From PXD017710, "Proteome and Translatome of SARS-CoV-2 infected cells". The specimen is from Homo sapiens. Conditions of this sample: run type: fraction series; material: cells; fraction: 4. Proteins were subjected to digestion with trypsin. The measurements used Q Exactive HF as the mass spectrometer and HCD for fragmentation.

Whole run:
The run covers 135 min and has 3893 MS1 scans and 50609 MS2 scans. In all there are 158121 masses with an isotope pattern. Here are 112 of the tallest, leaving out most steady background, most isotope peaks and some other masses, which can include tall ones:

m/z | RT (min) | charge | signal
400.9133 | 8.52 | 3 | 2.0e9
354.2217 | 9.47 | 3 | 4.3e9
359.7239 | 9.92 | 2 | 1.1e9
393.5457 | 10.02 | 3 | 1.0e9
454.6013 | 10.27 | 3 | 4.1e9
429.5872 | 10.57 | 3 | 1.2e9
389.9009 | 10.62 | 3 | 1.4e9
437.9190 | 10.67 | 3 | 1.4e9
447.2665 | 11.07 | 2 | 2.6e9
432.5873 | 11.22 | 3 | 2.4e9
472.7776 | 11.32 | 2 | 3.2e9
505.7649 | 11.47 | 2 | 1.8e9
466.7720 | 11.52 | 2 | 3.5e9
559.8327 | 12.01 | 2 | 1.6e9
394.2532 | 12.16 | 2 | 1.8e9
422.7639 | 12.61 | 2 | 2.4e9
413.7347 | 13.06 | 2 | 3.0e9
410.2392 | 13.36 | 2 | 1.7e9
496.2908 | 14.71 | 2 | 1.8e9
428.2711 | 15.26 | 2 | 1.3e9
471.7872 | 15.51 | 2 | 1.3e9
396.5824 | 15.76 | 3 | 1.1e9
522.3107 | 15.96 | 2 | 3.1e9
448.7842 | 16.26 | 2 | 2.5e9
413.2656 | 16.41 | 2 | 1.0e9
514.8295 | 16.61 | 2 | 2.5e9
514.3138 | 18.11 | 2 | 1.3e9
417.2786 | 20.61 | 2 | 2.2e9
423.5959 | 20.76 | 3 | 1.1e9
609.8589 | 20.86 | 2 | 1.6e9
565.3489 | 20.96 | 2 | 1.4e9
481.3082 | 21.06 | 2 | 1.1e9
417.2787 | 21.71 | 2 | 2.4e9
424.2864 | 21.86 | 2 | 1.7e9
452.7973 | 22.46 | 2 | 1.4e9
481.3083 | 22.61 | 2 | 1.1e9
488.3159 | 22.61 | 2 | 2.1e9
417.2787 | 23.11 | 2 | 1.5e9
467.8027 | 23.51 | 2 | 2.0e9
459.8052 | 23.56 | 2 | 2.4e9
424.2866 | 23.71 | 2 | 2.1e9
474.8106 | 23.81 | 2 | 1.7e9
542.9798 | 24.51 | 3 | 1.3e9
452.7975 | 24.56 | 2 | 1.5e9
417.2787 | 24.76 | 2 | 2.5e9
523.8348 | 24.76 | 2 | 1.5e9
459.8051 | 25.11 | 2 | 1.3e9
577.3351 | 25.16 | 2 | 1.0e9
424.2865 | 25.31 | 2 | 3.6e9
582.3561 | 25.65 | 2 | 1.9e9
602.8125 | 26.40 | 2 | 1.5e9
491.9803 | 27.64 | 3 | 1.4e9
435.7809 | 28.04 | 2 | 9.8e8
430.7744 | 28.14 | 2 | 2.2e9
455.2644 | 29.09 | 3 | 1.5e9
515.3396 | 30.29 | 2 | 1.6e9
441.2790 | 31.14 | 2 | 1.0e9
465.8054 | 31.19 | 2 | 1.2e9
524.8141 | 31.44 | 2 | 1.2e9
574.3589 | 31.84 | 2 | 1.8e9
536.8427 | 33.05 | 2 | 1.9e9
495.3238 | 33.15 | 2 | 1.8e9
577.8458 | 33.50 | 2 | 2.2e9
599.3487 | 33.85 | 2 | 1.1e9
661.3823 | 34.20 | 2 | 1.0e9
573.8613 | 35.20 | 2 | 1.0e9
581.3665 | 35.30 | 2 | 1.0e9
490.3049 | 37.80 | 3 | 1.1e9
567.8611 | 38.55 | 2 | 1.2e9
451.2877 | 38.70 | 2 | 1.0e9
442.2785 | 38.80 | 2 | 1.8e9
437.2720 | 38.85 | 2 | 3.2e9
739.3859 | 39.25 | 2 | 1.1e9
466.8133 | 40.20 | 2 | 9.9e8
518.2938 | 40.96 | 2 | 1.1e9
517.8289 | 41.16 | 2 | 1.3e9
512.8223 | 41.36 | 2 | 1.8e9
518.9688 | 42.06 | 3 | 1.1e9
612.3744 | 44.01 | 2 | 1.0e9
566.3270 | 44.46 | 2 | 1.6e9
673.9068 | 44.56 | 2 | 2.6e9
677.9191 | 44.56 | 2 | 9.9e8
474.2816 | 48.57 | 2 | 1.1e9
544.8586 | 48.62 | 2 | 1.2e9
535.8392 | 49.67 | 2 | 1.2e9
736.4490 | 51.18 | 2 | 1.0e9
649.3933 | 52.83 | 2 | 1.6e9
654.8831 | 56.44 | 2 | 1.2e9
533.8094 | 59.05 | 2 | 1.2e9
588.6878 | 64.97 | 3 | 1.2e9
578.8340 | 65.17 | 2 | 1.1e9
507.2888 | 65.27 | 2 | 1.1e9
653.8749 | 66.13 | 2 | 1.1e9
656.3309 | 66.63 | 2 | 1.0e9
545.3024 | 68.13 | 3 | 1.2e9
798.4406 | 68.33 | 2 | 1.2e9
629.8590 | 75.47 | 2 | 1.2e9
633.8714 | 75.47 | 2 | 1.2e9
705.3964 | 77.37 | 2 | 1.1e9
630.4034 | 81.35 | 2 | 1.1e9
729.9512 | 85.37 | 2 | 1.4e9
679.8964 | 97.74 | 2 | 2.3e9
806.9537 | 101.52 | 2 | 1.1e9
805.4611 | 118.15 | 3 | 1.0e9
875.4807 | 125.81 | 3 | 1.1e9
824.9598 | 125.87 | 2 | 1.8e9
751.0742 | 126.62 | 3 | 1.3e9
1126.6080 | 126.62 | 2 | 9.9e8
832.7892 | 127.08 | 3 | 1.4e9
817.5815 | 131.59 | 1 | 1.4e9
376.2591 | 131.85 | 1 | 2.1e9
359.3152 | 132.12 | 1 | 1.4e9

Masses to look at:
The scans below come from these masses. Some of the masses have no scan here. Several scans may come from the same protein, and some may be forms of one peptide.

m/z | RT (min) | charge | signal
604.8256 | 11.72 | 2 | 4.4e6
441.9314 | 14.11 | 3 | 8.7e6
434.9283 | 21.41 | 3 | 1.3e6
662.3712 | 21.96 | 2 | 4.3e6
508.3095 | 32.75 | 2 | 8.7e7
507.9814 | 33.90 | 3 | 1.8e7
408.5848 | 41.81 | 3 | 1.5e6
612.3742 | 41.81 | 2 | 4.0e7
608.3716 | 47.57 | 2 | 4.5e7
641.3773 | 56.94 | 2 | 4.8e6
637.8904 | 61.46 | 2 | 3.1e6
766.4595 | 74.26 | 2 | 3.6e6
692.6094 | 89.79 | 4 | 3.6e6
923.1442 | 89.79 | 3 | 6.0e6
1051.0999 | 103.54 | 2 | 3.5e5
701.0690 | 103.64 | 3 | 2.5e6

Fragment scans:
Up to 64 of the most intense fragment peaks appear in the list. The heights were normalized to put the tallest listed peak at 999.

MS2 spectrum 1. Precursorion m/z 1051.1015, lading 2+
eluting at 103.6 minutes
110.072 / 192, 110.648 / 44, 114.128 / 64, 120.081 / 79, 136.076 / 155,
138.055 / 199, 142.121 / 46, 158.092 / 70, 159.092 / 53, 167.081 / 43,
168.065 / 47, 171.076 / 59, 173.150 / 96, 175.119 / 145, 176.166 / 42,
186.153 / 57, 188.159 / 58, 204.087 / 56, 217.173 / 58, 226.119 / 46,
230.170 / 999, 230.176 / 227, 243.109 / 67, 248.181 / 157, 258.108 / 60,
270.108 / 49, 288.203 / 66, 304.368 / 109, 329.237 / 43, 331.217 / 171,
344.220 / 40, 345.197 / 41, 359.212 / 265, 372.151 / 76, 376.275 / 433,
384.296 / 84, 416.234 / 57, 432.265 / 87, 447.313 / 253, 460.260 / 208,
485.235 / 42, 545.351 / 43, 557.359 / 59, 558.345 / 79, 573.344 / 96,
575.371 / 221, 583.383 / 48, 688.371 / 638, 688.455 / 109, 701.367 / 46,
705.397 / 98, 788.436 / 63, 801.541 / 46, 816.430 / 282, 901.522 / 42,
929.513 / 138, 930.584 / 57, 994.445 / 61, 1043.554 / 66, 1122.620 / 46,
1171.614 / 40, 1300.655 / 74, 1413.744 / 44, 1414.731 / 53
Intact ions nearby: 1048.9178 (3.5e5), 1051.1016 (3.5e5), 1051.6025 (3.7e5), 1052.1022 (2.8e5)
Hits:
1) [+229.1629]-ETLDQINQELIQAK[+229.1629] 0.99
From: E3 ubiquitin-protein ligase RNF213 (RNF213, Q63HN8)
Annotated peaks:
110.072 / 192 = unknown, 110.648 / 44 = unknown, 114.128 / 64 = unknown, 120.081 / 79 = unknown, 136.076 / 155 = unknown,
138.055 / 199 = unknown, 142.121 / 46 = unknown, 158.092 / 70 = unknown, 159.092 / 53 = unknown, 167.081 / 43 = unknown,
168.065 / 47 = unknown, 171.076 / 59 = unknown, 173.150 / 96 = unknown, 175.119 / 145 = unknown, 176.166 / 42 = unknown,
186.153 / 57 = unknown, 188.159 / 58 = unknown, 204.087 / 56 = unknown, 217.173 / 58 = unknown, 226.119 / 46 = unknown,
230.170 / 999 = cleaved tag, 230.176 / 227 = unknown, 243.109 / 67 = int(NQ), 248.181 / 157 = unknown, 258.108 / 60 = int(QE),
270.108 / 49 = unknown, 288.203 / 66 = unknown, 304.368 / 109 = unknown, 329.237 / 43 = unknown, 331.217 / 171 = a1,
344.220 / 40 = unknown, 345.197 / 41 = unknown, 359.212 / 265 = b1, 372.151 / 76 = int(NQE), 376.275 / 433 = y1,
384.296 / 84 = unknown, 416.234 / 57 = unknown, 432.265 / 87 = a2, 447.313 / 253 = y2, 460.260 / 208 = b2,
485.235 / 42 = int(INQE), 545.351 / 43 = a3, 557.359 / 59 = y3-H2O, 558.345 / 79 = y3-NH3, 573.344 / 96 = b3,
575.371 / 221 = y3, 583.383 / 48 = unknown, 688.371 / 638 = b4, 688.455 / 109 = y4, 701.367 / 46 = unknown,
705.397 / 98 = unknown, 788.436 / 63 = a5, 801.541 / 46 = y5, 816.430 / 282 = b5, 901.522 / 42 = a6,
929.513 / 138 = b6, 930.584 / 57 = y6, 994.445 / 61 = unknown, 1043.554 / 66 = b7, 1122.620 / 46 = unknown,
1171.614 / 40 = b8, 1300.655 / 74 = b9, 1413.744 / 44 = b10, 1414.731 / 53 = unknown

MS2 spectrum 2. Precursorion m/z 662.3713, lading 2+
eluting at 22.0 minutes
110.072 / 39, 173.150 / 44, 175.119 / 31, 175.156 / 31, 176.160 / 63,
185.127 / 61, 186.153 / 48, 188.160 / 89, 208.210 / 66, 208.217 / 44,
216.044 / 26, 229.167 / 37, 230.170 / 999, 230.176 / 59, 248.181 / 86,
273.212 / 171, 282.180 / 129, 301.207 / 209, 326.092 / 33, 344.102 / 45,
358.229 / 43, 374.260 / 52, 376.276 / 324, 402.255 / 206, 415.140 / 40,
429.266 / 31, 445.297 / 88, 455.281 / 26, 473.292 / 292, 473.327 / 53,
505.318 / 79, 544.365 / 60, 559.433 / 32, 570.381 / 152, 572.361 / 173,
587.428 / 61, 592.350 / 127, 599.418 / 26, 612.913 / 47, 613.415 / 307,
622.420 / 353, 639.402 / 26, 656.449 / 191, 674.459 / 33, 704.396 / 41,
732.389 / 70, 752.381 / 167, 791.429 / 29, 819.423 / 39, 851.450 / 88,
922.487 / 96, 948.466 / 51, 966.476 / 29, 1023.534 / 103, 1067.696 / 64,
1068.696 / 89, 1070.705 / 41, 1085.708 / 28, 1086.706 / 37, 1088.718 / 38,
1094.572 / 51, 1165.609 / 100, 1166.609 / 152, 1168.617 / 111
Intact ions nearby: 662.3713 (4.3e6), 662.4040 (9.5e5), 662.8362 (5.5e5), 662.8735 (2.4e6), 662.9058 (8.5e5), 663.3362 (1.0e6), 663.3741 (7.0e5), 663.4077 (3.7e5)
Hits:
1) [+229.1629]-ATAVC[+57.0215]SEK[+229.1629] 0.99
From: Synergin gamma (SYNRG, Q9UMZ2)
Annotated peaks:
110.072 / 39 = unknown, 173.150 / 44 = unknown, 175.119 / 31 = unknown, 175.156 / 31 = unknown, 176.160 / 63 = unknown,
185.127 / 61 = unknown, 186.153 / 48 = unknown, 188.160 / 89 = unknown, 208.210 / 66 = unknown, 208.217 / 44 = unknown,
216.044 / 26 = unknown, 229.167 / 37 = unknown, 230.170 / 999 = cleaved tag, 230.176 / 59 = unknown, 248.181 / 86 = unknown,
273.212 / 171 = a1, 282.180 / 129 = unknown, 301.207 / 209 = b1, 326.092 / 33 = unknown, 344.102 / 45 = unknown,
358.229 / 43 = unknown, 374.260 / 52 = a2, 376.276 / 324 = y1, 402.255 / 206 = b2, 415.140 / 40 = unknown,
429.266 / 31 = unknown, 445.297 / 88 = a3, 455.281 / 26 = b3-H2O, 473.292 / 292 = b3, 473.327 / 53 = unknown,
505.318 / 79 = y2, 544.365 / 60 = a4, 559.433 / 32 = unknown, 570.381 / 152 = unknown, 572.361 / 173 = b4,
587.428 / 61 = unknown, 592.350 / 127 = y3, 599.418 / 26 = unknown, 612.913 / 47 = unknown, 613.415 / 307 = unknown,
622.420 / 353 = unknown, 639.402 / 26 = unknown, 656.449 / 191 = unknown, 674.459 / 33 = unknown, 704.396 / 41 = a5,
732.389 / 70 = b5, 752.381 / 167 = y4, 791.429 / 29 = a6, 819.423 / 39 = b6, 851.450 / 88 = y5,
922.487 / 96 = y6, 948.466 / 51 = b7, 966.476 / 29 = unknown, 1023.534 / 103 = y7, 1067.696 / 64 = unknown,
1068.696 / 89 = unknown, 1070.705 / 41 = unknown, 1085.708 / 28 = unknown, 1086.706 / 37 = unknown, 1088.718 / 38 = unknown,
1094.572 / 51 = unknown, 1165.609 / 100 = unknown, 1166.609 / 152 = unknown, 1168.617 / 111 = unknown

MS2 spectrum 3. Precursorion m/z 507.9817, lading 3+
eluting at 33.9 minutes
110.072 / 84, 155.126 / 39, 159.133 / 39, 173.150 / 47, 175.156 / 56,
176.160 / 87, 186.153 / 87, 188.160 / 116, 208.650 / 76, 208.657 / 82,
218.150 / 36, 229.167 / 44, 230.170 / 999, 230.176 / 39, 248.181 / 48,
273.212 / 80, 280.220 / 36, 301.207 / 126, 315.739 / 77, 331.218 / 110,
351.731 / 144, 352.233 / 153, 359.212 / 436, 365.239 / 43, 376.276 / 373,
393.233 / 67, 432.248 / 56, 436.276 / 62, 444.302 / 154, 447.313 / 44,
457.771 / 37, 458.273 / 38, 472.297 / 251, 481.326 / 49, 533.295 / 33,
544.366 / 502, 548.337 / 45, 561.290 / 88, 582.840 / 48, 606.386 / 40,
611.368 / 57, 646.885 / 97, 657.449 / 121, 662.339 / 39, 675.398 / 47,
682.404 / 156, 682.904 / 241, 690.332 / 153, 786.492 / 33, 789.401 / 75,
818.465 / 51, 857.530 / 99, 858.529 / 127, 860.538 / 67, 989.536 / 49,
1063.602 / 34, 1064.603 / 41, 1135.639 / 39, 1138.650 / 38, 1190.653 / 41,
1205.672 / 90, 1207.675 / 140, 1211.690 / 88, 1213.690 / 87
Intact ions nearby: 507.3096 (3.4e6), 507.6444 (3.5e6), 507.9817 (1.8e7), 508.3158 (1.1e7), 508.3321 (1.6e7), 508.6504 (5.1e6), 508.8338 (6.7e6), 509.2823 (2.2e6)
Hits:
1) [+229.1629]-AMEEK[+229.1629]VK[+229.1629] 0.90
From: Protein LEKR1 (LEKR1, Q6ZMV7)
Annotated peaks:
110.072 / 84 = unknown, 155.126 / 39 = unknown, 159.133 / 39 = unknown, 173.150 / 47 = unknown, 175.156 / 56 = unknown,
176.160 / 87 = unknown, 186.153 / 87 = unknown, 188.160 / 116 = unknown, 208.650 / 76 = unknown, 208.657 / 82 = unknown,
218.150 / 36 = unknown, 229.167 / 44 = unknown, 230.170 / 999 = cleaved tag, 230.176 / 39 = unknown, 248.181 / 48 = unknown,
273.212 / 80 = a1, 280.220 / 36 = unknown, 301.207 / 126 = b1, 315.739 / 77 = unknown, 331.218 / 110 = unknown,
351.731 / 144 = unknown, 352.233 / 153 = unknown, 359.212 / 436 = unknown, 365.239 / 43 = unknown, 376.276 / 373 = y1,
393.233 / 67 = unknown, 432.248 / 56 = b2, 436.276 / 62 = unknown, 444.302 / 154 = unknown, 447.313 / 44 = unknown,
457.771 / 37 = unknown, 458.273 / 38 = unknown, 472.297 / 251 = unknown, 481.326 / 49 = y4 2+, 533.295 / 33 = a3,
544.366 / 502 = unknown, 548.337 / 45 = unknown, 561.290 / 88 = b3, 582.840 / 48 = unknown, 606.386 / 40 = unknown,
611.368 / 57 = y6 2+, 646.885 / 97 = unknown, 657.449 / 121 = unknown, 662.339 / 39 = a4, 675.398 / 47 = unknown,
682.404 / 156 = unknown, 682.904 / 241 = unknown, 690.332 / 153 = b4, 786.492 / 33 = unknown, 789.401 / 75 = unknown,
818.465 / 51 = unknown, 857.530 / 99 = unknown, 858.529 / 127 = unknown, 860.538 / 67 = unknown, 989.536 / 49 = unknown,
1063.602 / 34 = unknown, 1064.603 / 41 = unknown, 1135.639 / 39 = unknown, 1138.650 / 38 = unknown, 1190.653 / 41 = unknown,
1205.672 / 90 = unknown, 1207.675 / 140 = unknown, 1211.690 / 88 = unknown, 1213.690 / 87 = unknown

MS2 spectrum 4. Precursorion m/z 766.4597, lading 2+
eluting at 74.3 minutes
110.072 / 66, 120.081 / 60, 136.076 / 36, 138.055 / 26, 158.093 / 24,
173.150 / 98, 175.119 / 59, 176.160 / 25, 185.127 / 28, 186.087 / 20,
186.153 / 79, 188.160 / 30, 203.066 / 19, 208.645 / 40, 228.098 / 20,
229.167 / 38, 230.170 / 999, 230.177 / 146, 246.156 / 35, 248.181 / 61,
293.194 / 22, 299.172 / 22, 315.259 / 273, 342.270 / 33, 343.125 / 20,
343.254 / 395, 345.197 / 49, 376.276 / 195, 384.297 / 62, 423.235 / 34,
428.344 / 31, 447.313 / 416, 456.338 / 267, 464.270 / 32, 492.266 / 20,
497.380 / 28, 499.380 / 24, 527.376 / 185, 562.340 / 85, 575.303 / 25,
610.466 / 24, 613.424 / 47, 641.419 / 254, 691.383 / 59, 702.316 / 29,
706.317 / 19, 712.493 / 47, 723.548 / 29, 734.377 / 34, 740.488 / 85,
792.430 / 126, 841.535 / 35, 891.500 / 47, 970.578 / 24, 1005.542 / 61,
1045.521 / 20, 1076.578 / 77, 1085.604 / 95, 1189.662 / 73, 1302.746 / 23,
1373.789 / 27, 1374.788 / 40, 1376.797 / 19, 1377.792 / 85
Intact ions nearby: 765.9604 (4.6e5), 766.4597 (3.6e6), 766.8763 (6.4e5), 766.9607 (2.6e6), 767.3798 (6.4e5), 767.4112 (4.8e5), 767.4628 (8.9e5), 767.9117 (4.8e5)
Hits:
1) [+229.1629]-ILANVTEDAK[+229.1629] 0.99
From: E3 ubiquitin-protein ligase RNF213 (RNF213, Q63HN8)
Annotated peaks:
110.072 / 66 = unknown, 120.081 / 60 = unknown, 136.076 / 36 = unknown, 138.055 / 26 = unknown, 158.093 / 24 = int(AN-CO),
173.150 / 98 = unknown, 175.119 / 59 = unknown, 176.160 / 25 = unknown, 185.127 / 28 = int(LA), 186.087 / 20 = int(AN),
186.153 / 79 = unknown, 188.160 / 30 = unknown, 203.066 / 19 = unknown, 208.645 / 40 = unknown, 228.098 / 20 = unknown,
229.167 / 38 = unknown, 230.170 / 999 = cleaved tag, 230.177 / 146 = unknown, 246.156 / 35 = unknown, 248.181 / 61 = unknown,
293.194 / 22 = unknown, 299.172 / 22 = int(LAN), 315.259 / 273 = a1, 342.270 / 33 = unknown, 343.125 / 20 = unknown,
343.254 / 395 = b1, 345.197 / 49 = unknown, 376.276 / 195 = y1, 384.297 / 62 = unknown, 423.235 / 34 = unknown,
428.344 / 31 = a2, 447.313 / 416 = y2, 456.338 / 267 = b2, 464.270 / 32 = unknown, 492.266 / 20 = unknown,
497.380 / 28 = unknown, 499.380 / 24 = a3, 527.376 / 185 = b3, 562.340 / 85 = y3, 575.303 / 25 = unknown,
610.466 / 24 = unknown, 613.424 / 47 = a4, 641.419 / 254 = b4, 691.383 / 59 = y4, 702.316 / 29 = unknown,
706.317 / 19 = unknown, 712.493 / 47 = a5, 723.548 / 29 = unknown, 734.377 / 34 = unknown, 740.488 / 85 = b5,
792.430 / 126 = y5, 841.535 / 35 = b6, 891.500 / 47 = y6, 970.578 / 24 = b7, 1005.542 / 61 = y7,
1045.521 / 20 = unknown, 1076.578 / 77 = y8, 1085.604 / 95 = b8, 1189.662 / 73 = y9, 1302.746 / 23 = unknown,
1373.789 / 27 = unknown, 1374.788 / 40 = unknown, 1376.797 / 19 = unknown, 1377.792 / 85 = unknown

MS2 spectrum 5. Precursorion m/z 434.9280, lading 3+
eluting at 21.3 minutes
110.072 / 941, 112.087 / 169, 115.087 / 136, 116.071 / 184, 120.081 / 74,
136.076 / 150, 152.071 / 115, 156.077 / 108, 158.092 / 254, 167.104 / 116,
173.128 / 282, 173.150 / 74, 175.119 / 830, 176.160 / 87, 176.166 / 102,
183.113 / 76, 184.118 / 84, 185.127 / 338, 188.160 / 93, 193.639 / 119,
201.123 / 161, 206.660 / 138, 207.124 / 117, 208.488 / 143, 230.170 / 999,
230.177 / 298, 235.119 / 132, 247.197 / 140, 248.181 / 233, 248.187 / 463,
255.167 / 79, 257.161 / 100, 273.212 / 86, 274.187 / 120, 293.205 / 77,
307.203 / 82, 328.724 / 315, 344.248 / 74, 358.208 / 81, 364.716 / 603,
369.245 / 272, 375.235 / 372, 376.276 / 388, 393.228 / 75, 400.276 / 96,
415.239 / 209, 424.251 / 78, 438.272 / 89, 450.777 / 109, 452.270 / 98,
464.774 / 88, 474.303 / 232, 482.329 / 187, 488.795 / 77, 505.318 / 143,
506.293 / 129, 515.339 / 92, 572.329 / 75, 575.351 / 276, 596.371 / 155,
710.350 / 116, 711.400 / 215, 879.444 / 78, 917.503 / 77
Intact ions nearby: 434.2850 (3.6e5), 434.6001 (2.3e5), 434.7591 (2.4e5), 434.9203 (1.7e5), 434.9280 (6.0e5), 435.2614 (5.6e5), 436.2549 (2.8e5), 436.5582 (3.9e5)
Hits:
1) [+229.1629]-RLNDTVTVR 0.99
From: E3 ubiquitin-protein ligase RNF213 (RNF213, Q63HN8)
Annotated peaks:
110.072 / 941 = unknown, 112.087 / 169 = R-NH3 immonium, 115.087 / 136 = unknown, 116.071 / 184 = unknown, 120.081 / 74 = unknown,
136.076 / 150 = unknown, 152.071 / 115 = unknown, 156.077 / 108 = unknown, 158.092 / 254 = y1-NH3, 167.104 / 116 = unknown,
173.128 / 282 = unknown, 173.150 / 74 = unknown, 175.119 / 830 = y1, 176.160 / 87 = unknown, 176.166 / 102 = unknown,
183.113 / 76 = unknown, 184.118 / 84 = unknown, 185.127 / 338 = unknown, 188.160 / 93 = unknown, 193.639 / 119 = b1 2+,
201.123 / 161 = unknown, 206.660 / 138 = unknown, 207.124 / 117 = unknown, 208.488 / 143 = unknown, 230.170 / 999 = cleaved tag,
230.177 / 298 = unknown, 235.119 / 132 = unknown, 247.197 / 140 = unknown, 248.181 / 233 = unknown, 248.187 / 463 = unknown,
255.167 / 79 = unknown, 257.161 / 100 = y2-NH3, 273.212 / 86 = unknown, 274.187 / 120 = y2, 293.205 / 77 = unknown,
307.203 / 82 = b3 2+, 328.724 / 315 = unknown, 344.248 / 74 = unknown, 358.208 / 81 = y3-NH3, 364.716 / 603 = b4 2+,
369.245 / 272 = unknown, 375.235 / 372 = y3, 376.276 / 388 = unknown, 393.228 / 75 = unknown, 400.276 / 96 = unknown,
415.239 / 209 = b5 2+, 424.251 / 78 = unknown, 438.272 / 89 = unknown, 450.777 / 109 = unknown, 452.270 / 98 = unknown,
464.774 / 88 = b6 2+, 474.303 / 232 = y4, 482.329 / 187 = b2-NH3, 488.795 / 77 = unknown, 505.318 / 143 = unknown,
506.293 / 129 = b7-H2O 2+, 515.339 / 92 = unknown, 572.329 / 75 = unknown, 575.351 / 276 = y5, 596.371 / 155 = b3-NH3,
710.350 / 116 = unknown, 711.400 / 215 = b4-NH3, 879.444 / 78 = unknown, 917.503 / 77 = y8

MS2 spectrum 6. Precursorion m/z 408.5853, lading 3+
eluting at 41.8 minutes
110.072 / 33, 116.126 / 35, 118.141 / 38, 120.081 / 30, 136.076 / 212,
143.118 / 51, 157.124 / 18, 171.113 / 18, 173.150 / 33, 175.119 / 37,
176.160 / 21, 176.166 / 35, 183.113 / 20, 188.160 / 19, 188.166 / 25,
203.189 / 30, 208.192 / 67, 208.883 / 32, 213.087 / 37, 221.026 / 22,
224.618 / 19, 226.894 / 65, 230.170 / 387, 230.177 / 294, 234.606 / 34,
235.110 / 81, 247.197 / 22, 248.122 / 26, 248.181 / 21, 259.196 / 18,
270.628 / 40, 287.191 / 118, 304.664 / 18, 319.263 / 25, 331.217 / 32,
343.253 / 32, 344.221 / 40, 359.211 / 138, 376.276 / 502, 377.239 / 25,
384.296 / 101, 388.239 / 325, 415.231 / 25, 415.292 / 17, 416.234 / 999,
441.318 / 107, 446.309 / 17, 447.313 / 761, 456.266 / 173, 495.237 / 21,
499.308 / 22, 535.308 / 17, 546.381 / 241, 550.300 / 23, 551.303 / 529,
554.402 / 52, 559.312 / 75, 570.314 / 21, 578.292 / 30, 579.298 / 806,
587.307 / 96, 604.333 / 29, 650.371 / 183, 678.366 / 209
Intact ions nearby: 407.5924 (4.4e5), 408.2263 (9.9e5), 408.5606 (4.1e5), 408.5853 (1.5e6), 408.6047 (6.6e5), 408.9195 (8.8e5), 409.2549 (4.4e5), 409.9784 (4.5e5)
Hits:
1) [+229.1629]-GEYVVAK[+229.1629] 0.98
From: NADH dehydrogenase [ubiquinone] iron-sulfur protein 7, mitochondrial (NDUFS7, O75251)
Annotated peaks:
110.072 / 33 = unknown, 116.126 / 35 = unknown, 118.141 / 38 = unknown, 120.081 / 30 = unknown, 136.076 / 212 = Y immonium,
143.118 / 51 = int(VA-CO), 157.124 / 18 = unknown, 171.113 / 18 = int(VA), 173.150 / 33 = unknown, 175.119 / 37 = unknown,
176.160 / 21 = unknown, 176.166 / 35 = unknown, 183.113 / 20 = unknown, 188.160 / 19 = unknown, 188.166 / 25 = unknown,
203.189 / 30 = unknown, 208.192 / 67 = unknown, 208.883 / 32 = unknown, 213.087 / 37 = unknown, 221.026 / 22 = unknown,
224.618 / 19 = unknown, 226.894 / 65 = unknown, 230.170 / 387 = cleaved tag, 230.177 / 294 = unknown, 234.606 / 34 = unknown,
235.110 / 81 = unknown, 247.197 / 22 = unknown, 248.122 / 26 = unknown, 248.181 / 21 = unknown, 259.196 / 18 = a1,
270.628 / 40 = unknown, 287.191 / 118 = b1, 304.664 / 18 = unknown, 319.263 / 25 = unknown, 331.217 / 32 = unknown,
343.253 / 32 = unknown, 344.221 / 40 = unknown, 359.211 / 138 = unknown, 376.276 / 502 = y1, 377.239 / 25 = unknown,
384.296 / 101 = unknown, 388.239 / 325 = a2, 415.231 / 25 = unknown, 415.292 / 17 = unknown, 416.234 / 999 = b2,
441.318 / 107 = unknown, 446.309 / 17 = unknown, 447.313 / 761 = y2, 456.266 / 173 = unknown, 495.237 / 21 = unknown,
499.308 / 22 = unknown, 535.308 / 17 = unknown, 546.381 / 241 = y3, 550.300 / 23 = unknown, 551.303 / 529 = a3,
554.402 / 52 = unknown, 559.312 / 75 = unknown, 570.314 / 21 = unknown, 578.292 / 30 = unknown, 579.298 / 806 = b3,
587.307 / 96 = unknown, 604.333 / 29 = unknown, 650.371 / 183 = a4, 678.366 / 209 = b4

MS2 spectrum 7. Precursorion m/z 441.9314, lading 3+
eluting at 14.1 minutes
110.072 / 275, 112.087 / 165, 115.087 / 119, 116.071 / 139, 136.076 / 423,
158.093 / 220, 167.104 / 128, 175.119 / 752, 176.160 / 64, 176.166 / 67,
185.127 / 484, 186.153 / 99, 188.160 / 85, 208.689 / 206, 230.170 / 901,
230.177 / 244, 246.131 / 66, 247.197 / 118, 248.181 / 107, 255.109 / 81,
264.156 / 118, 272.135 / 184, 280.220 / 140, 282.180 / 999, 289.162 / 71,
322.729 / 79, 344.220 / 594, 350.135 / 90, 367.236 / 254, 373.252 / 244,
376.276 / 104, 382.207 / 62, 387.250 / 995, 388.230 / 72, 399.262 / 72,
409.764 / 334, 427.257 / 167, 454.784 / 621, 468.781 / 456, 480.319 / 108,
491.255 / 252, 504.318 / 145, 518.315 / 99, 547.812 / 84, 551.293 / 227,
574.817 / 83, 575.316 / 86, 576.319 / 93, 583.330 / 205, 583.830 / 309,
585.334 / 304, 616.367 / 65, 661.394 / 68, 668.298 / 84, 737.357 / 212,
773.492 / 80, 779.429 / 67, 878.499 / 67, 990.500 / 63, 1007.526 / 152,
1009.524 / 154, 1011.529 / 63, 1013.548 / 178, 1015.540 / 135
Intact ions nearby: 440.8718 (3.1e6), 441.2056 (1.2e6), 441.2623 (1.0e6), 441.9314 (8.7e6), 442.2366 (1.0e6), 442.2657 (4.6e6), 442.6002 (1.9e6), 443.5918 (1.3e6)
Hits:
1) [+229.1629]-K[+229.1629]GEYVNR 0.99
From: E3 ubiquitin-protein ligase RNF213 (RNF213, Q63HN8)
Annotated peaks:
110.072 / 275 = unknown, 112.087 / 165 = R-NH3 immonium, 115.087 / 119 = unknown, 116.071 / 139 = unknown, 136.076 / 423 = Y immonium,
158.093 / 220 = y1-NH3, 167.104 / 128 = unknown, 175.119 / 752 = y1, 176.160 / 64 = unknown, 176.166 / 67 = unknown,
185.127 / 484 = unknown, 186.153 / 99 = unknown, 188.160 / 85 = unknown, 208.689 / 206 = unknown, 230.170 / 901 = cleaved tag,
230.177 / 244 = unknown, 246.131 / 66 = unknown, 247.197 / 118 = unknown, 248.181 / 107 = unknown, 255.109 / 81 = unknown,
264.156 / 118 = unknown, 272.135 / 184 = y2-NH3, 280.220 / 140 = unknown, 282.180 / 999 = unknown, 289.162 / 71 = y2,
322.729 / 79 = b2 2+, 344.220 / 594 = unknown, 350.135 / 90 = int(GEY), 367.236 / 254 = unknown, 373.252 / 244 = unknown,
376.276 / 104 = unknown, 382.207 / 62 = unknown, 387.250 / 995 = b3 2+, 388.230 / 72 = y3, 399.262 / 72 = unknown,
409.764 / 334 = unknown, 427.257 / 167 = unknown, 454.784 / 621 = unknown, 468.781 / 456 = b4 2+, 480.319 / 108 = unknown,
491.255 / 252 = unknown, 504.318 / 145 = unknown, 518.315 / 99 = b5 2+, 547.812 / 84 = unknown, 551.293 / 227 = y4,
574.817 / 83 = unknown, 575.316 / 86 = unknown, 576.319 / 93 = unknown, 583.330 / 205 = unknown, 583.830 / 309 = unknown,
585.334 / 304 = unknown, 616.367 / 65 = unknown, 661.394 / 68 = unknown, 668.298 / 84 = unknown, 737.357 / 212 = y6,
773.492 / 80 = b3, 779.429 / 67 = unknown, 878.499 / 67 = unknown, 990.500 / 63 = unknown, 1007.526 / 152 = unknown,
1009.524 / 154 = unknown, 1011.529 / 63 = unknown, 1013.548 / 178 = unknown, 1015.540 / 135 = unknown

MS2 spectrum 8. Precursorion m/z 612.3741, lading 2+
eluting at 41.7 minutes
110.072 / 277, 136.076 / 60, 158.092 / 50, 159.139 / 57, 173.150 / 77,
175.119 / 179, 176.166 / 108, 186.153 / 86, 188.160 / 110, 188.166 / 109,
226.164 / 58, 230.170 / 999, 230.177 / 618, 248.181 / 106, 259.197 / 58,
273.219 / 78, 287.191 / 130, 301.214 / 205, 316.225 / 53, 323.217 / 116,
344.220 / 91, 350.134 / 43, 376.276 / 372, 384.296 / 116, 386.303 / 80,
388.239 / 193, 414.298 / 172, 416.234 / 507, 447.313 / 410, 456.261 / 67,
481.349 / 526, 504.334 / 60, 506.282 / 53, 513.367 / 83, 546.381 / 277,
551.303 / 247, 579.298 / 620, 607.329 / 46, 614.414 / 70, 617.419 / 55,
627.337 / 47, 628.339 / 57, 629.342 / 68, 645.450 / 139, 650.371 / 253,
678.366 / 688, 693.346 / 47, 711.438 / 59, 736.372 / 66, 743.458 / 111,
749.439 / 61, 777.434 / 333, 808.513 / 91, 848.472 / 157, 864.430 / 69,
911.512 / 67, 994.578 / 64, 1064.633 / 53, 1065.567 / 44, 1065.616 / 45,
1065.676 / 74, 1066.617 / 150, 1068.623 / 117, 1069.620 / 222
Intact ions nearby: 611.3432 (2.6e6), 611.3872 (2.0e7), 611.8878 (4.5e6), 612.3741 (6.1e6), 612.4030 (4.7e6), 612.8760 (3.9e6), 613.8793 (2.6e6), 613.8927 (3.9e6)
Same neutral mass as scan 6, in a different charge state and at about the same time. The peaks in common include scan 6's b1, b2, b3, b4, y1, y2 and y3.
Hits:
1) [+229.1629]-GEYVVAK[+229.1629] 0.99
From: NADH dehydrogenase [ubiquinone] iron-sulfur protein 7, mitochondrial (NDUFS7, O75251)
Annotated peaks:
110.072 / 277 = unknown, 136.076 / 60 = Y immonium, 158.092 / 50 = unknown, 159.139 / 57 = unknown, 173.150 / 77 = unknown,
175.119 / 179 = unknown, 176.166 / 108 = unknown, 186.153 / 86 = unknown, 188.160 / 110 = unknown, 188.166 / 109 = unknown,
226.164 / 58 = unknown, 230.170 / 999 = cleaved tag, 230.177 / 618 = unknown, 248.181 / 106 = unknown, 259.197 / 58 = a1,
273.219 / 78 = unknown, 287.191 / 130 = b1, 301.214 / 205 = unknown, 316.225 / 53 = unknown, 323.217 / 116 = unknown,
344.220 / 91 = unknown, 350.134 / 43 = unknown, 376.276 / 372 = y1, 384.296 / 116 = unknown, 386.303 / 80 = unknown,
388.239 / 193 = a2, 414.298 / 172 = unknown, 416.234 / 507 = b2, 447.313 / 410 = y2, 456.261 / 67 = unknown,
481.349 / 526 = unknown, 504.334 / 60 = unknown, 506.282 / 53 = unknown, 513.367 / 83 = unknown, 546.381 / 277 = y3,
551.303 / 247 = a3, 579.298 / 620 = b3, 607.329 / 46 = unknown, 614.414 / 70 = unknown, 617.419 / 55 = unknown,
627.337 / 47 = unknown, 628.339 / 57 = unknown, 629.342 / 68 = unknown, 645.450 / 139 = y4, 650.371 / 253 = a4,
678.366 / 688 = b4, 693.346 / 47 = unknown, 711.438 / 59 = unknown, 736.372 / 66 = unknown, 743.458 / 111 = unknown,
749.439 / 61 = a5, 777.434 / 333 = b5, 808.513 / 91 = y5, 848.472 / 157 = b6, 864.430 / 69 = unknown,
911.512 / 67 = unknown, 994.578 / 64 = unknown, 1064.633 / 53 = unknown, 1065.567 / 44 = unknown, 1065.616 / 45 = unknown,
1065.676 / 74 = unknown, 1066.617 / 150 = unknown, 1068.623 / 117 = unknown, 1069.620 / 222 = unknown

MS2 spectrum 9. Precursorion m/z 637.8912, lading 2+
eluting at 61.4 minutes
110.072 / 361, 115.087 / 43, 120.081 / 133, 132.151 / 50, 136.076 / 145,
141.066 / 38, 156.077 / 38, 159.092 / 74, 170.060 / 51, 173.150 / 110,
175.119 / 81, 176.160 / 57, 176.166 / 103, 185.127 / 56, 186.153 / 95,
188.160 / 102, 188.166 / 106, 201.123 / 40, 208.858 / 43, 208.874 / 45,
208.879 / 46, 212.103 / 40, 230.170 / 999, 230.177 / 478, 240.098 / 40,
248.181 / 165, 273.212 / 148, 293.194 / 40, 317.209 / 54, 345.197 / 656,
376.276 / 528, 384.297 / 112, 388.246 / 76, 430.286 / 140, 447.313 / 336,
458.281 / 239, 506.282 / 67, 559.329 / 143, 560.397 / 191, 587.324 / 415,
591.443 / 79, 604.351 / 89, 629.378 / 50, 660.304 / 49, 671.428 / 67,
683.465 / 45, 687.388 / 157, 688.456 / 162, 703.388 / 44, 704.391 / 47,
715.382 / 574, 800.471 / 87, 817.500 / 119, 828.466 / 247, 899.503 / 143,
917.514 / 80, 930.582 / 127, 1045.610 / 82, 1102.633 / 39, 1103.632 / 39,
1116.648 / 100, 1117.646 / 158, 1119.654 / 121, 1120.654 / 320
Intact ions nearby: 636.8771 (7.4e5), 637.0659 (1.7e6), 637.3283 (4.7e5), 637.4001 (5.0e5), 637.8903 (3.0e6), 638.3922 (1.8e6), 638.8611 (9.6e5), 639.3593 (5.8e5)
Hits:
1) [+229.1629]-DLEQLAK[+229.1629] 0.85
2) [+229.1629]-DIEQIAK[+229.1629] 0.10
From: E3 ubiquitin-protein ligase RNF213 (RNF213, Q63HN8) (or a close relative)
Annotated peaks (top candidate):
110.072 / 361 = unknown, 115.087 / 43 = unknown, 120.081 / 133 = unknown, 132.151 / 50 = unknown, 136.076 / 145 = unknown,
141.066 / 38 = unknown, 156.077 / 38 = unknown, 159.092 / 74 = unknown, 170.060 / 51 = unknown, 173.150 / 110 = unknown,
175.119 / 81 = unknown, 176.160 / 57 = unknown, 176.166 / 103 = unknown, 185.127 / 56 = int(LA), 186.153 / 95 = unknown,
188.160 / 102 = unknown, 188.166 / 106 = unknown, 201.123 / 40 = unknown, 208.858 / 43 = unknown, 208.874 / 45 = unknown,
208.879 / 46 = unknown, 212.103 / 40 = unknown, 230.170 / 999 = cleaved tag, 230.177 / 478 = unknown, 240.098 / 40 = unknown,
248.181 / 165 = unknown, 273.212 / 148 = unknown, 293.194 / 40 = unknown, 317.209 / 54 = unknown, 345.197 / 656 = b1,
376.276 / 528 = y1, 384.297 / 112 = unknown, 388.246 / 76 = unknown, 430.286 / 140 = a2, 447.313 / 336 = y2,
458.281 / 239 = b2, 506.282 / 67 = unknown, 559.329 / 143 = a3, 560.397 / 191 = y3, 587.324 / 415 = b3,
591.443 / 79 = unknown, 604.351 / 89 = unknown, 629.378 / 50 = precursor-NH3 2+, 660.304 / 49 = unknown, 671.428 / 67 = y4-NH3,
683.465 / 45 = unknown, 687.388 / 157 = a4, 688.456 / 162 = y4, 703.388 / 44 = unknown, 704.391 / 47 = unknown,
715.382 / 574 = b4, 800.471 / 87 = y5-NH3, 817.500 / 119 = y5, 828.466 / 247 = b5, 899.503 / 143 = b6,
917.514 / 80 = unknown, 930.582 / 127 = y6, 1045.610 / 82 = unknown, 1102.633 / 39 = unknown, 1103.632 / 39 = unknown,
1116.648 / 100 = unknown, 1117.646 / 158 = unknown, 1119.654 / 121 = unknown, 1120.654 / 320 = unknown

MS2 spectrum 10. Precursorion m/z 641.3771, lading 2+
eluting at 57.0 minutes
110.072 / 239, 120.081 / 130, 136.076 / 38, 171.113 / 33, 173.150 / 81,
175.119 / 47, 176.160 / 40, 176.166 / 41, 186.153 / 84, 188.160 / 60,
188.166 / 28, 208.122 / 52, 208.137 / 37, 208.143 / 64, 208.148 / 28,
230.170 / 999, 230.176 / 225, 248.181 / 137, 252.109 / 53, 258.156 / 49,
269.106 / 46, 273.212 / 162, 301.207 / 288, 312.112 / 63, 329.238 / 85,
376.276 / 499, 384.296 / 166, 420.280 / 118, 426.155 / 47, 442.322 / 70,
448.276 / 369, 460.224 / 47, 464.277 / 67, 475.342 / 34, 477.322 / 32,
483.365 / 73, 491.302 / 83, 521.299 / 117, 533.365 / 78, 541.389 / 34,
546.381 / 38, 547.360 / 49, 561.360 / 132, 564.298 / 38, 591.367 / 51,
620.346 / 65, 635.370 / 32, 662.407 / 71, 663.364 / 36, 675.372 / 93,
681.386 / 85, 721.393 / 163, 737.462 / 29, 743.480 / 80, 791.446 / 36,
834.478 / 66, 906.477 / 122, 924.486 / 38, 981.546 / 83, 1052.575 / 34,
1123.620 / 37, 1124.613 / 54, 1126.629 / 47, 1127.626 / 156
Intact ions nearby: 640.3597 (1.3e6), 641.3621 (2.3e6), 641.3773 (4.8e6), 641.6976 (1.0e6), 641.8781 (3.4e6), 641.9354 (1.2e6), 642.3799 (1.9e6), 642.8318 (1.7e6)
Hits:
1) [+229.1629]-AFITEDK[+229.1629] 0.99
From: E3 ubiquitin-protein ligase RNF213 (RNF213, Q63HN8)
Annotated peaks:
110.072 / 239 = unknown, 120.081 / 130 = F immonium, 136.076 / 38 = unknown, 171.113 / 33 = unknown, 173.150 / 81 = unknown,
175.119 / 47 = unknown, 176.160 / 40 = unknown, 176.166 / 41 = unknown, 186.153 / 84 = unknown, 188.160 / 60 = unknown,
188.166 / 28 = unknown, 208.122 / 52 = unknown, 208.137 / 37 = unknown, 208.143 / 64 = unknown, 208.148 / 28 = unknown,
230.170 / 999 = cleaved tag, 230.176 / 225 = unknown, 248.181 / 137 = unknown, 252.109 / 53 = unknown, 258.156 / 49 = unknown,
269.106 / 46 = unknown, 273.212 / 162 = a1, 301.207 / 288 = b1, 312.112 / 63 = unknown, 329.238 / 85 = unknown,
376.276 / 499 = y1, 384.296 / 166 = unknown, 420.280 / 118 = a2, 426.155 / 47 = unknown, 442.322 / 70 = unknown,
448.276 / 369 = b2, 460.224 / 47 = unknown, 464.277 / 67 = unknown, 475.342 / 34 = unknown, 477.322 / 32 = unknown,
483.365 / 73 = unknown, 491.302 / 83 = y2, 521.299 / 117 = unknown, 533.365 / 78 = a3, 541.389 / 34 = unknown,
546.381 / 38 = unknown, 547.360 / 49 = unknown, 561.360 / 132 = b3, 564.298 / 38 = unknown, 591.367 / 51 = unknown,
620.346 / 65 = y3, 635.370 / 32 = unknown, 662.407 / 71 = b4, 663.364 / 36 = unknown, 675.372 / 93 = unknown,
681.386 / 85 = unknown, 721.393 / 163 = y4, 737.462 / 29 = unknown, 743.480 / 80 = unknown, 791.446 / 36 = b5,
834.478 / 66 = y5, 906.477 / 122 = b6, 924.486 / 38 = unknown, 981.546 / 83 = y6, 1052.575 / 34 = unknown,
1123.620 / 37 = unknown, 1124.613 / 54 = unknown, 1126.629 / 47 = unknown, 1127.626 / 156 = unknown

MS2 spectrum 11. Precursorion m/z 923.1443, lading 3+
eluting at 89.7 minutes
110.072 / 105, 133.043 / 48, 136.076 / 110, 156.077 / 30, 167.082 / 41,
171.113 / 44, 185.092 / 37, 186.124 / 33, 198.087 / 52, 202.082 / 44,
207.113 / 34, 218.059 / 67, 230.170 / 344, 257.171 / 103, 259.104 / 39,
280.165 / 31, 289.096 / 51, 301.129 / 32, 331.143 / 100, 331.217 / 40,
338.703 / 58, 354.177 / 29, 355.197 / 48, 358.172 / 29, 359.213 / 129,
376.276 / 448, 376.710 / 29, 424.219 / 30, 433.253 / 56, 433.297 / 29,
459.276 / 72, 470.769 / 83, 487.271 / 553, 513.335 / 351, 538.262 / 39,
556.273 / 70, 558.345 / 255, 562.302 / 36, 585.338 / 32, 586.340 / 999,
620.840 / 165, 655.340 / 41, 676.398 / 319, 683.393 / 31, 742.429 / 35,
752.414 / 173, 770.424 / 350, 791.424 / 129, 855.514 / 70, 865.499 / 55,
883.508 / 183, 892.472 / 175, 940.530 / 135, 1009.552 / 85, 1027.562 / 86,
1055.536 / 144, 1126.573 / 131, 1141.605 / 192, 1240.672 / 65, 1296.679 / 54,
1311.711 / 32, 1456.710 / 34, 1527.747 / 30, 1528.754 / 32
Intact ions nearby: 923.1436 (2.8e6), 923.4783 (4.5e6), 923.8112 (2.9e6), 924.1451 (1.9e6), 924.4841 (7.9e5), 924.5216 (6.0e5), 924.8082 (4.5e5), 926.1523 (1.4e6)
Hits:
1) [+229.1629]-EQVPSLGSNVAC[+57.0215]GLAYTDYHK[+229.1629] 0.99
From: 2-hydroxyacyl-CoA lyase 2 (ILVBL, A1L0T0)
Annotated peaks:
110.072 / 105 = H immonium, 133.043 / 48 = C(cam) immonium, 136.076 / 110 = Y immonium, 156.077 / 30 = unknown, 167.082 / 41 = int(PS-H2O),
171.113 / 44 = int(LG), 185.092 / 37 = int(PS), 186.124 / 33 = unknown, 198.087 / 52 = unknown, 202.082 / 44 = int(SN),
207.113 / 34 = unknown, 218.059 / 67 = int(C[+57.0215]G), 230.170 / 344 = cleaved tag, 257.171 / 103 = y2 2+, 259.104 / 39 = int(GSN),
280.165 / 31 = unknown, 289.096 / 51 = int(AC[+57.0215]G), 301.129 / 32 = int(YH), 331.143 / 100 = int(VAC[+57.0215]), 331.217 / 40 = a1,
338.703 / 58 = y3 2+, 354.177 / 29 = unknown, 355.197 / 48 = int(PSLG), 358.172 / 29 = int(GSNV), 359.213 / 129 = b1,
376.276 / 448 = y1, 376.710 / 29 = unknown, 424.219 / 30 = unknown, 433.253 / 56 = unknown, 433.297 / 29 = unknown,
459.276 / 72 = a2, 470.769 / 83 = unknown, 487.271 / 553 = b2, 513.335 / 351 = y2, 538.262 / 39 = unknown,
556.273 / 70 = int(PSLGSN), 558.345 / 255 = a3, 562.302 / 36 = unknown, 585.338 / 32 = unknown, 586.340 / 999 = b3,
620.840 / 165 = unknown, 655.340 / 41 = unknown, 676.398 / 319 = y3, 683.393 / 31 = b4, 742.429 / 35 = a5,
752.414 / 173 = b5-H2O, 770.424 / 350 = b5, 791.424 / 129 = y4, 855.514 / 70 = a6, 865.499 / 55 = b6-H2O,
883.508 / 183 = b6, 892.472 / 175 = y5, 940.530 / 135 = b7, 1009.552 / 85 = b8-H2O, 1027.562 / 86 = b8,
1055.536 / 144 = y6, 1126.573 / 131 = y7, 1141.605 / 192 = b9, 1240.672 / 65 = b10, 1296.679 / 54 = y9,
1311.711 / 32 = b11, 1456.710 / 34 = y10, 1527.747 / 30 = y11, 1528.754 / 32 = b13

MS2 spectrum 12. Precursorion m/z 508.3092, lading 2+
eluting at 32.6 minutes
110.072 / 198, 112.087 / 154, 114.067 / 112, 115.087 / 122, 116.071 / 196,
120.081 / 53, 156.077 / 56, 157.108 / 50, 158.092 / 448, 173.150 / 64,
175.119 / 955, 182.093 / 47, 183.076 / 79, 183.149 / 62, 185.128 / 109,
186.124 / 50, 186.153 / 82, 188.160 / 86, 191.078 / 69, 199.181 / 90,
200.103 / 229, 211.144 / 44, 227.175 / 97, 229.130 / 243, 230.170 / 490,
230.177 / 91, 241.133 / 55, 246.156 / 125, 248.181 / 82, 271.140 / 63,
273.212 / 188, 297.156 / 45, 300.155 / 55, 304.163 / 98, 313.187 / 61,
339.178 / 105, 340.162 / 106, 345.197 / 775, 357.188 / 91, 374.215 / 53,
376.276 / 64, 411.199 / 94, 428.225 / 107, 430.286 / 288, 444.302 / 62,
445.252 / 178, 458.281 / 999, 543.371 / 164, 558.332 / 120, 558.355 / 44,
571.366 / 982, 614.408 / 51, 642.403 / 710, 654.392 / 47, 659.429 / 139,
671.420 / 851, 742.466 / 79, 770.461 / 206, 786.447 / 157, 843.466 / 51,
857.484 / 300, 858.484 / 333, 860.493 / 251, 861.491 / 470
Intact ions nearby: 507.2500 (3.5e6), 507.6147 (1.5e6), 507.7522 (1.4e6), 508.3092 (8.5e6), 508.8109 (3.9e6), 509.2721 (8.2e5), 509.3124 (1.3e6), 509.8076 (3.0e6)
Hits:
1) [+229.1629]-DLIAQAR 0.50
2) [+229.1629]-DLLAQAR 0.50
From: E3 ubiquitin-protein ligase RNF213 (RNF213, Q63HN8) (or a close relative)
Annotated peaks (top candidate):
110.072 / 198 = unknown, 112.087 / 154 = R-NH3 immonium, 114.067 / 112 = unknown, 115.087 / 122 = unknown, 116.071 / 196 = unknown,
120.081 / 53 = unknown, 156.077 / 56 = unknown, 157.108 / 50 = y1-H2O, 158.092 / 448 = y1-NH3, 173.150 / 64 = unknown,
175.119 / 955 = y1, 182.093 / 47 = unknown, 183.076 / 79 = unknown, 183.149 / 62 = unknown, 185.128 / 109 = int(IA),
186.124 / 50 = unknown, 186.153 / 82 = unknown, 188.160 / 86 = unknown, 191.078 / 69 = unknown, 199.181 / 90 = int(LI-CO),
200.103 / 229 = int(AQ), 211.144 / 44 = unknown, 227.175 / 97 = int(LI), 229.130 / 243 = y2-NH3, 230.170 / 490 = cleaved tag,
230.177 / 91 = unknown, 241.133 / 55 = unknown, 246.156 / 125 = y2, 248.181 / 82 = unknown, 271.140 / 63 = int(AQA),
273.212 / 188 = unknown, 297.156 / 45 = unknown, 300.155 / 55 = unknown, 304.163 / 98 = unknown, 313.187 / 61 = int(IAQ),
339.178 / 105 = unknown, 340.162 / 106 = unknown, 345.197 / 775 = b1, 357.188 / 91 = y3-NH3, 374.215 / 53 = y3,
376.276 / 64 = unknown, 411.199 / 94 = unknown, 428.225 / 107 = y4-NH3, 430.286 / 288 = a2, 444.302 / 62 = unknown,
445.252 / 178 = y4, 458.281 / 999 = b2, 543.371 / 164 = a3, 558.332 / 120 = y5, 558.355 / 44 = unknown,
571.366 / 982 = b3, 614.408 / 51 = a4, 642.403 / 710 = b4, 654.392 / 47 = y6-NH3, 659.429 / 139 = unknown,
671.420 / 851 = y6, 742.466 / 79 = a5, 770.461 / 206 = b5, 786.447 / 157 = unknown, 843.466 / 51 = unknown,
857.484 / 300 = unknown, 858.484 / 333 = unknown, 860.493 / 251 = unknown, 861.491 / 470 = unknown

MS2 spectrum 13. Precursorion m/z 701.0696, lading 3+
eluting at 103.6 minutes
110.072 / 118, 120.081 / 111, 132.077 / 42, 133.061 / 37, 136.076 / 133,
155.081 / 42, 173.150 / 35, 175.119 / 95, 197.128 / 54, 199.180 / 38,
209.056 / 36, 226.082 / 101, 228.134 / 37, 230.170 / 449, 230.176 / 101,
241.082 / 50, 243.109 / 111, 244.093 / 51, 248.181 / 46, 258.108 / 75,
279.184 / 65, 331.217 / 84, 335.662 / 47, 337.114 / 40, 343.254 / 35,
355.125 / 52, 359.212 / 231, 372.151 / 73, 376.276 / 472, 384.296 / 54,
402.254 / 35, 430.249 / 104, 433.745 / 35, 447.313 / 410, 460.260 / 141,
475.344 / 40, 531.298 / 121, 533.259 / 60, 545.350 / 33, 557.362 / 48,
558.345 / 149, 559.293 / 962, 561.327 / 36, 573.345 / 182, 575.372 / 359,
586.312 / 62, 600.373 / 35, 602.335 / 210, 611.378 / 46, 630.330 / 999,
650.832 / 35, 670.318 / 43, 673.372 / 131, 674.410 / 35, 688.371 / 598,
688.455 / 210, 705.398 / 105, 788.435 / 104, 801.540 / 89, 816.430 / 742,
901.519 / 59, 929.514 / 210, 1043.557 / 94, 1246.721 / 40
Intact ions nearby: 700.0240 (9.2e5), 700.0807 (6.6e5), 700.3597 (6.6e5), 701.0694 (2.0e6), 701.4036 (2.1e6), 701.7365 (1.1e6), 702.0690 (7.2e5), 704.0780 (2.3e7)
The same neutral mass as scan 1, in a different charge state and at about the same time. Recurring here: that scan's b5, b6, b7, y1, y2, y3, y4 and y5.
Hits:
1) [+229.1629]-ETLDQINQELIQAK[+229.1629] 0.99
From: E3 ubiquitin-protein ligase RNF213 (RNF213, Q63HN8)
Annotated peaks:
110.072 / 118 = unknown, 120.081 / 111 = unknown, 132.077 / 42 = unknown, 133.061 / 37 = unknown, 136.076 / 133 = unknown,
155.081 / 42 = unknown, 173.150 / 35 = unknown, 175.119 / 95 = unknown, 197.128 / 54 = unknown, 199.180 / 38 = unknown,
209.056 / 36 = unknown, 226.082 / 101 = unknown, 228.134 / 37 = int(IN), 230.170 / 449 = cleaved tag, 230.176 / 101 = unknown,
241.082 / 50 = unknown, 243.109 / 111 = int(NQ), 244.093 / 51 = int(DQ), 248.181 / 46 = unknown, 258.108 / 75 = int(QE),
279.184 / 65 = unknown, 331.217 / 84 = a1, 335.662 / 47 = unknown, 337.114 / 40 = unknown, 343.254 / 35 = unknown,
355.125 / 52 = unknown, 359.212 / 231 = b1, 372.151 / 73 = int(NQE), 376.276 / 472 = y1, 384.296 / 54 = unknown,
402.254 / 35 = unknown, 430.249 / 104 = unknown, 433.745 / 35 = unknown, 447.313 / 410 = y2, 460.260 / 141 = b2,
475.344 / 40 = unknown, 531.298 / 121 = unknown, 533.259 / 60 = unknown, 545.350 / 33 = a3, 557.362 / 48 = y3-H2O,
558.345 / 149 = y3-NH3, 559.293 / 962 = unknown, 561.327 / 36 = unknown, 573.345 / 182 = b3, 575.372 / 359 = y3,
586.312 / 62 = unknown, 600.373 / 35 = unknown, 602.335 / 210 = unknown, 611.378 / 46 = unknown, 630.330 / 999 = unknown,
650.832 / 35 = unknown, 670.318 / 43 = unknown, 673.372 / 131 = unknown, 674.410 / 35 = unknown, 688.371 / 598 = b4,
688.455 / 210 = y4, 705.398 / 105 = unknown, 788.435 / 104 = a5, 801.540 / 89 = y5, 816.430 / 742 = b5,
901.519 / 59 = a6, 929.514 / 210 = b6, 1043.557 / 94 = b7, 1246.721 / 40 = unknown

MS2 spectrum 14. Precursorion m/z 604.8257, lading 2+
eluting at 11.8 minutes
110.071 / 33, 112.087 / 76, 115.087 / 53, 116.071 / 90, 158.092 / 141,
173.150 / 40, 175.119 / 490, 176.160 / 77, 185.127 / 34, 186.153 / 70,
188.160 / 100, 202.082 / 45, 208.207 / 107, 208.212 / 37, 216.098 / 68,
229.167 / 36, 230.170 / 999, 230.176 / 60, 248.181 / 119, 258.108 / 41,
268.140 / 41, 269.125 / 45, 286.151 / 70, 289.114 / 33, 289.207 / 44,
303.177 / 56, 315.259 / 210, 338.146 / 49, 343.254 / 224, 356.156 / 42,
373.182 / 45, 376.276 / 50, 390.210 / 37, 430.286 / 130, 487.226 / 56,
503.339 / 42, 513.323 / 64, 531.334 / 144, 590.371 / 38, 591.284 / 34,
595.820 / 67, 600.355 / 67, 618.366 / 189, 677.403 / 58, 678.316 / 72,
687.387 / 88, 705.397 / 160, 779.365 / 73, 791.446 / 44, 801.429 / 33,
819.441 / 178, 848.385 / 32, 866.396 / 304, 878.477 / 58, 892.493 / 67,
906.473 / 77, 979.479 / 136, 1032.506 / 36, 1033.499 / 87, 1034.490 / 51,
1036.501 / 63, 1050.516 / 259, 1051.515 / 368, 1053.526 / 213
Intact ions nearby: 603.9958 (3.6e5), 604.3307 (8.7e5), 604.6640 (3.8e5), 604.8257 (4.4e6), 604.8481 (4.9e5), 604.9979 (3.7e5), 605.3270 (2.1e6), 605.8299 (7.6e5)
Hits:
1) [+229.1629]-LSTSSNSQR 0.99
From: E3 ubiquitin-protein ligase RNF213 (RNF213, Q63HN8)
Annotated peaks:
110.071 / 33 = unknown, 112.087 / 76 = R-NH3 immonium, 115.087 / 53 = unknown, 116.071 / 90 = unknown, 158.092 / 141 = y1-NH3,
173.150 / 40 = unknown, 175.119 / 490 = y1, 176.160 / 77 = unknown, 185.127 / 34 = unknown, 186.153 / 70 = unknown,
188.160 / 100 = unknown, 202.082 / 45 = int(SN), 208.207 / 107 = unknown, 208.212 / 37 = unknown, 216.098 / 68 = int(SQ),
229.167 / 36 = unknown, 230.170 / 999 = cleaved tag, 230.176 / 60 = unknown, 248.181 / 119 = unknown, 258.108 / 41 = unknown,
268.140 / 41 = unknown, 269.125 / 45 = unknown, 286.151 / 70 = y2-NH3, 289.114 / 33 = int(SSN), 289.207 / 44 = unknown,
303.177 / 56 = y2, 315.259 / 210 = a1, 338.146 / 49 = unknown, 343.254 / 224 = b1, 356.156 / 42 = unknown,
373.182 / 45 = y3-NH3, 376.276 / 50 = unknown, 390.210 / 37 = y3, 430.286 / 130 = b2, 487.226 / 56 = y4-NH3,
503.339 / 42 = a3, 513.323 / 64 = b3-H2O, 531.334 / 144 = b3, 590.371 / 38 = a4, 591.284 / 34 = y5,
595.820 / 67 = precursor-H2O 2+, 600.355 / 67 = b4-H2O, 618.366 / 189 = b4, 677.403 / 58 = a5, 678.316 / 72 = y6,
687.387 / 88 = b5-H2O, 705.397 / 160 = b5, 779.365 / 73 = y7, 791.446 / 44 = a6, 801.429 / 33 = b6-H2O,
819.441 / 178 = b6, 848.385 / 32 = y8-H2O, 866.396 / 304 = y8, 878.477 / 58 = a7, 892.493 / 67 = unknown,
906.473 / 77 = b7, 979.479 / 136 = unknown, 1032.506 / 36 = unknown, 1033.499 / 87 = unknown, 1034.490 / 51 = unknown,
1036.501 / 63 = unknown, 1050.516 / 259 = unknown, 1051.515 / 368 = unknown, 1053.526 / 213 = unknown

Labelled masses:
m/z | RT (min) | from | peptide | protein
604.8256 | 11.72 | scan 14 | [+229.1629]-LSTSSNSQR | RNF213
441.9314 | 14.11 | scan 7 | [+229.1629]-K[+229.1629]GEYVNR | RNF213
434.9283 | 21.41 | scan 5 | [+229.1629]-RLNDTVTVR | RNF213
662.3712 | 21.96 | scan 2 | [+229.1629]-ATAVC[+57.0215]SEK[+229.1629] | SYNRG
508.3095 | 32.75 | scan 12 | [+229.1629]-DLIAQAR (I or L uncertain) | RNF213 (or a close relative)
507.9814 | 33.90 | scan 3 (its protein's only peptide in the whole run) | [+229.1629]-AMEEK[+229.1629]VK[+229.1629] | LEKR1 (rests on one peptide)
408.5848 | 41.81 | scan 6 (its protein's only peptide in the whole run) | [+229.1629]-GEYVVAK[+229.1629] | NDUFS7 (rests on one peptide)
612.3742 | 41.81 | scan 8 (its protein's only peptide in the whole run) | [+229.1629]-GEYVVAK[+229.1629] | NDUFS7 (rests on one peptide)
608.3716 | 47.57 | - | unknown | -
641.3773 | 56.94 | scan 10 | [+229.1629]-AFITEDK[+229.1629] | RNF213
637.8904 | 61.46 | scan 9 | [+229.1629]-DLEQLAK[+229.1629] | RNF213 (or a close relative)
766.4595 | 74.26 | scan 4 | [+229.1629]-ILANVTEDAK[+229.1629] | RNF213
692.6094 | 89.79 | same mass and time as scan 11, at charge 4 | [+229.1629]-EQVPSLGSNVAC[+57.0215]GLAYTDYHK[+229.1629] | ILVBL
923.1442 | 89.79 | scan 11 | [+229.1629]-EQVPSLGSNVAC[+57.0215]GLAYTDYHK[+229.1629] | ILVBL
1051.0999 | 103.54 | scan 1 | [+229.1629]-ETLDQINQELIQAK[+229.1629] | RNF213
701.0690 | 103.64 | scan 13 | [+229.1629]-ETLDQINQELIQAK[+229.1629] | RNF213

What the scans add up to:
- Scans 1, 4, 5, 7, 9, 10, 12, 13 and 14: 8 peptides of E3 ubiquitin-protein ligase RNF213 (RNF213, Q63HN8). These scans cover residues 472-478, 1070-1079, 1190-1207, 1391-1404, 4161-4167, 4486-4492 and 4623-4629 of its 5207 residues. 2 of the peptides could also come from a close relative.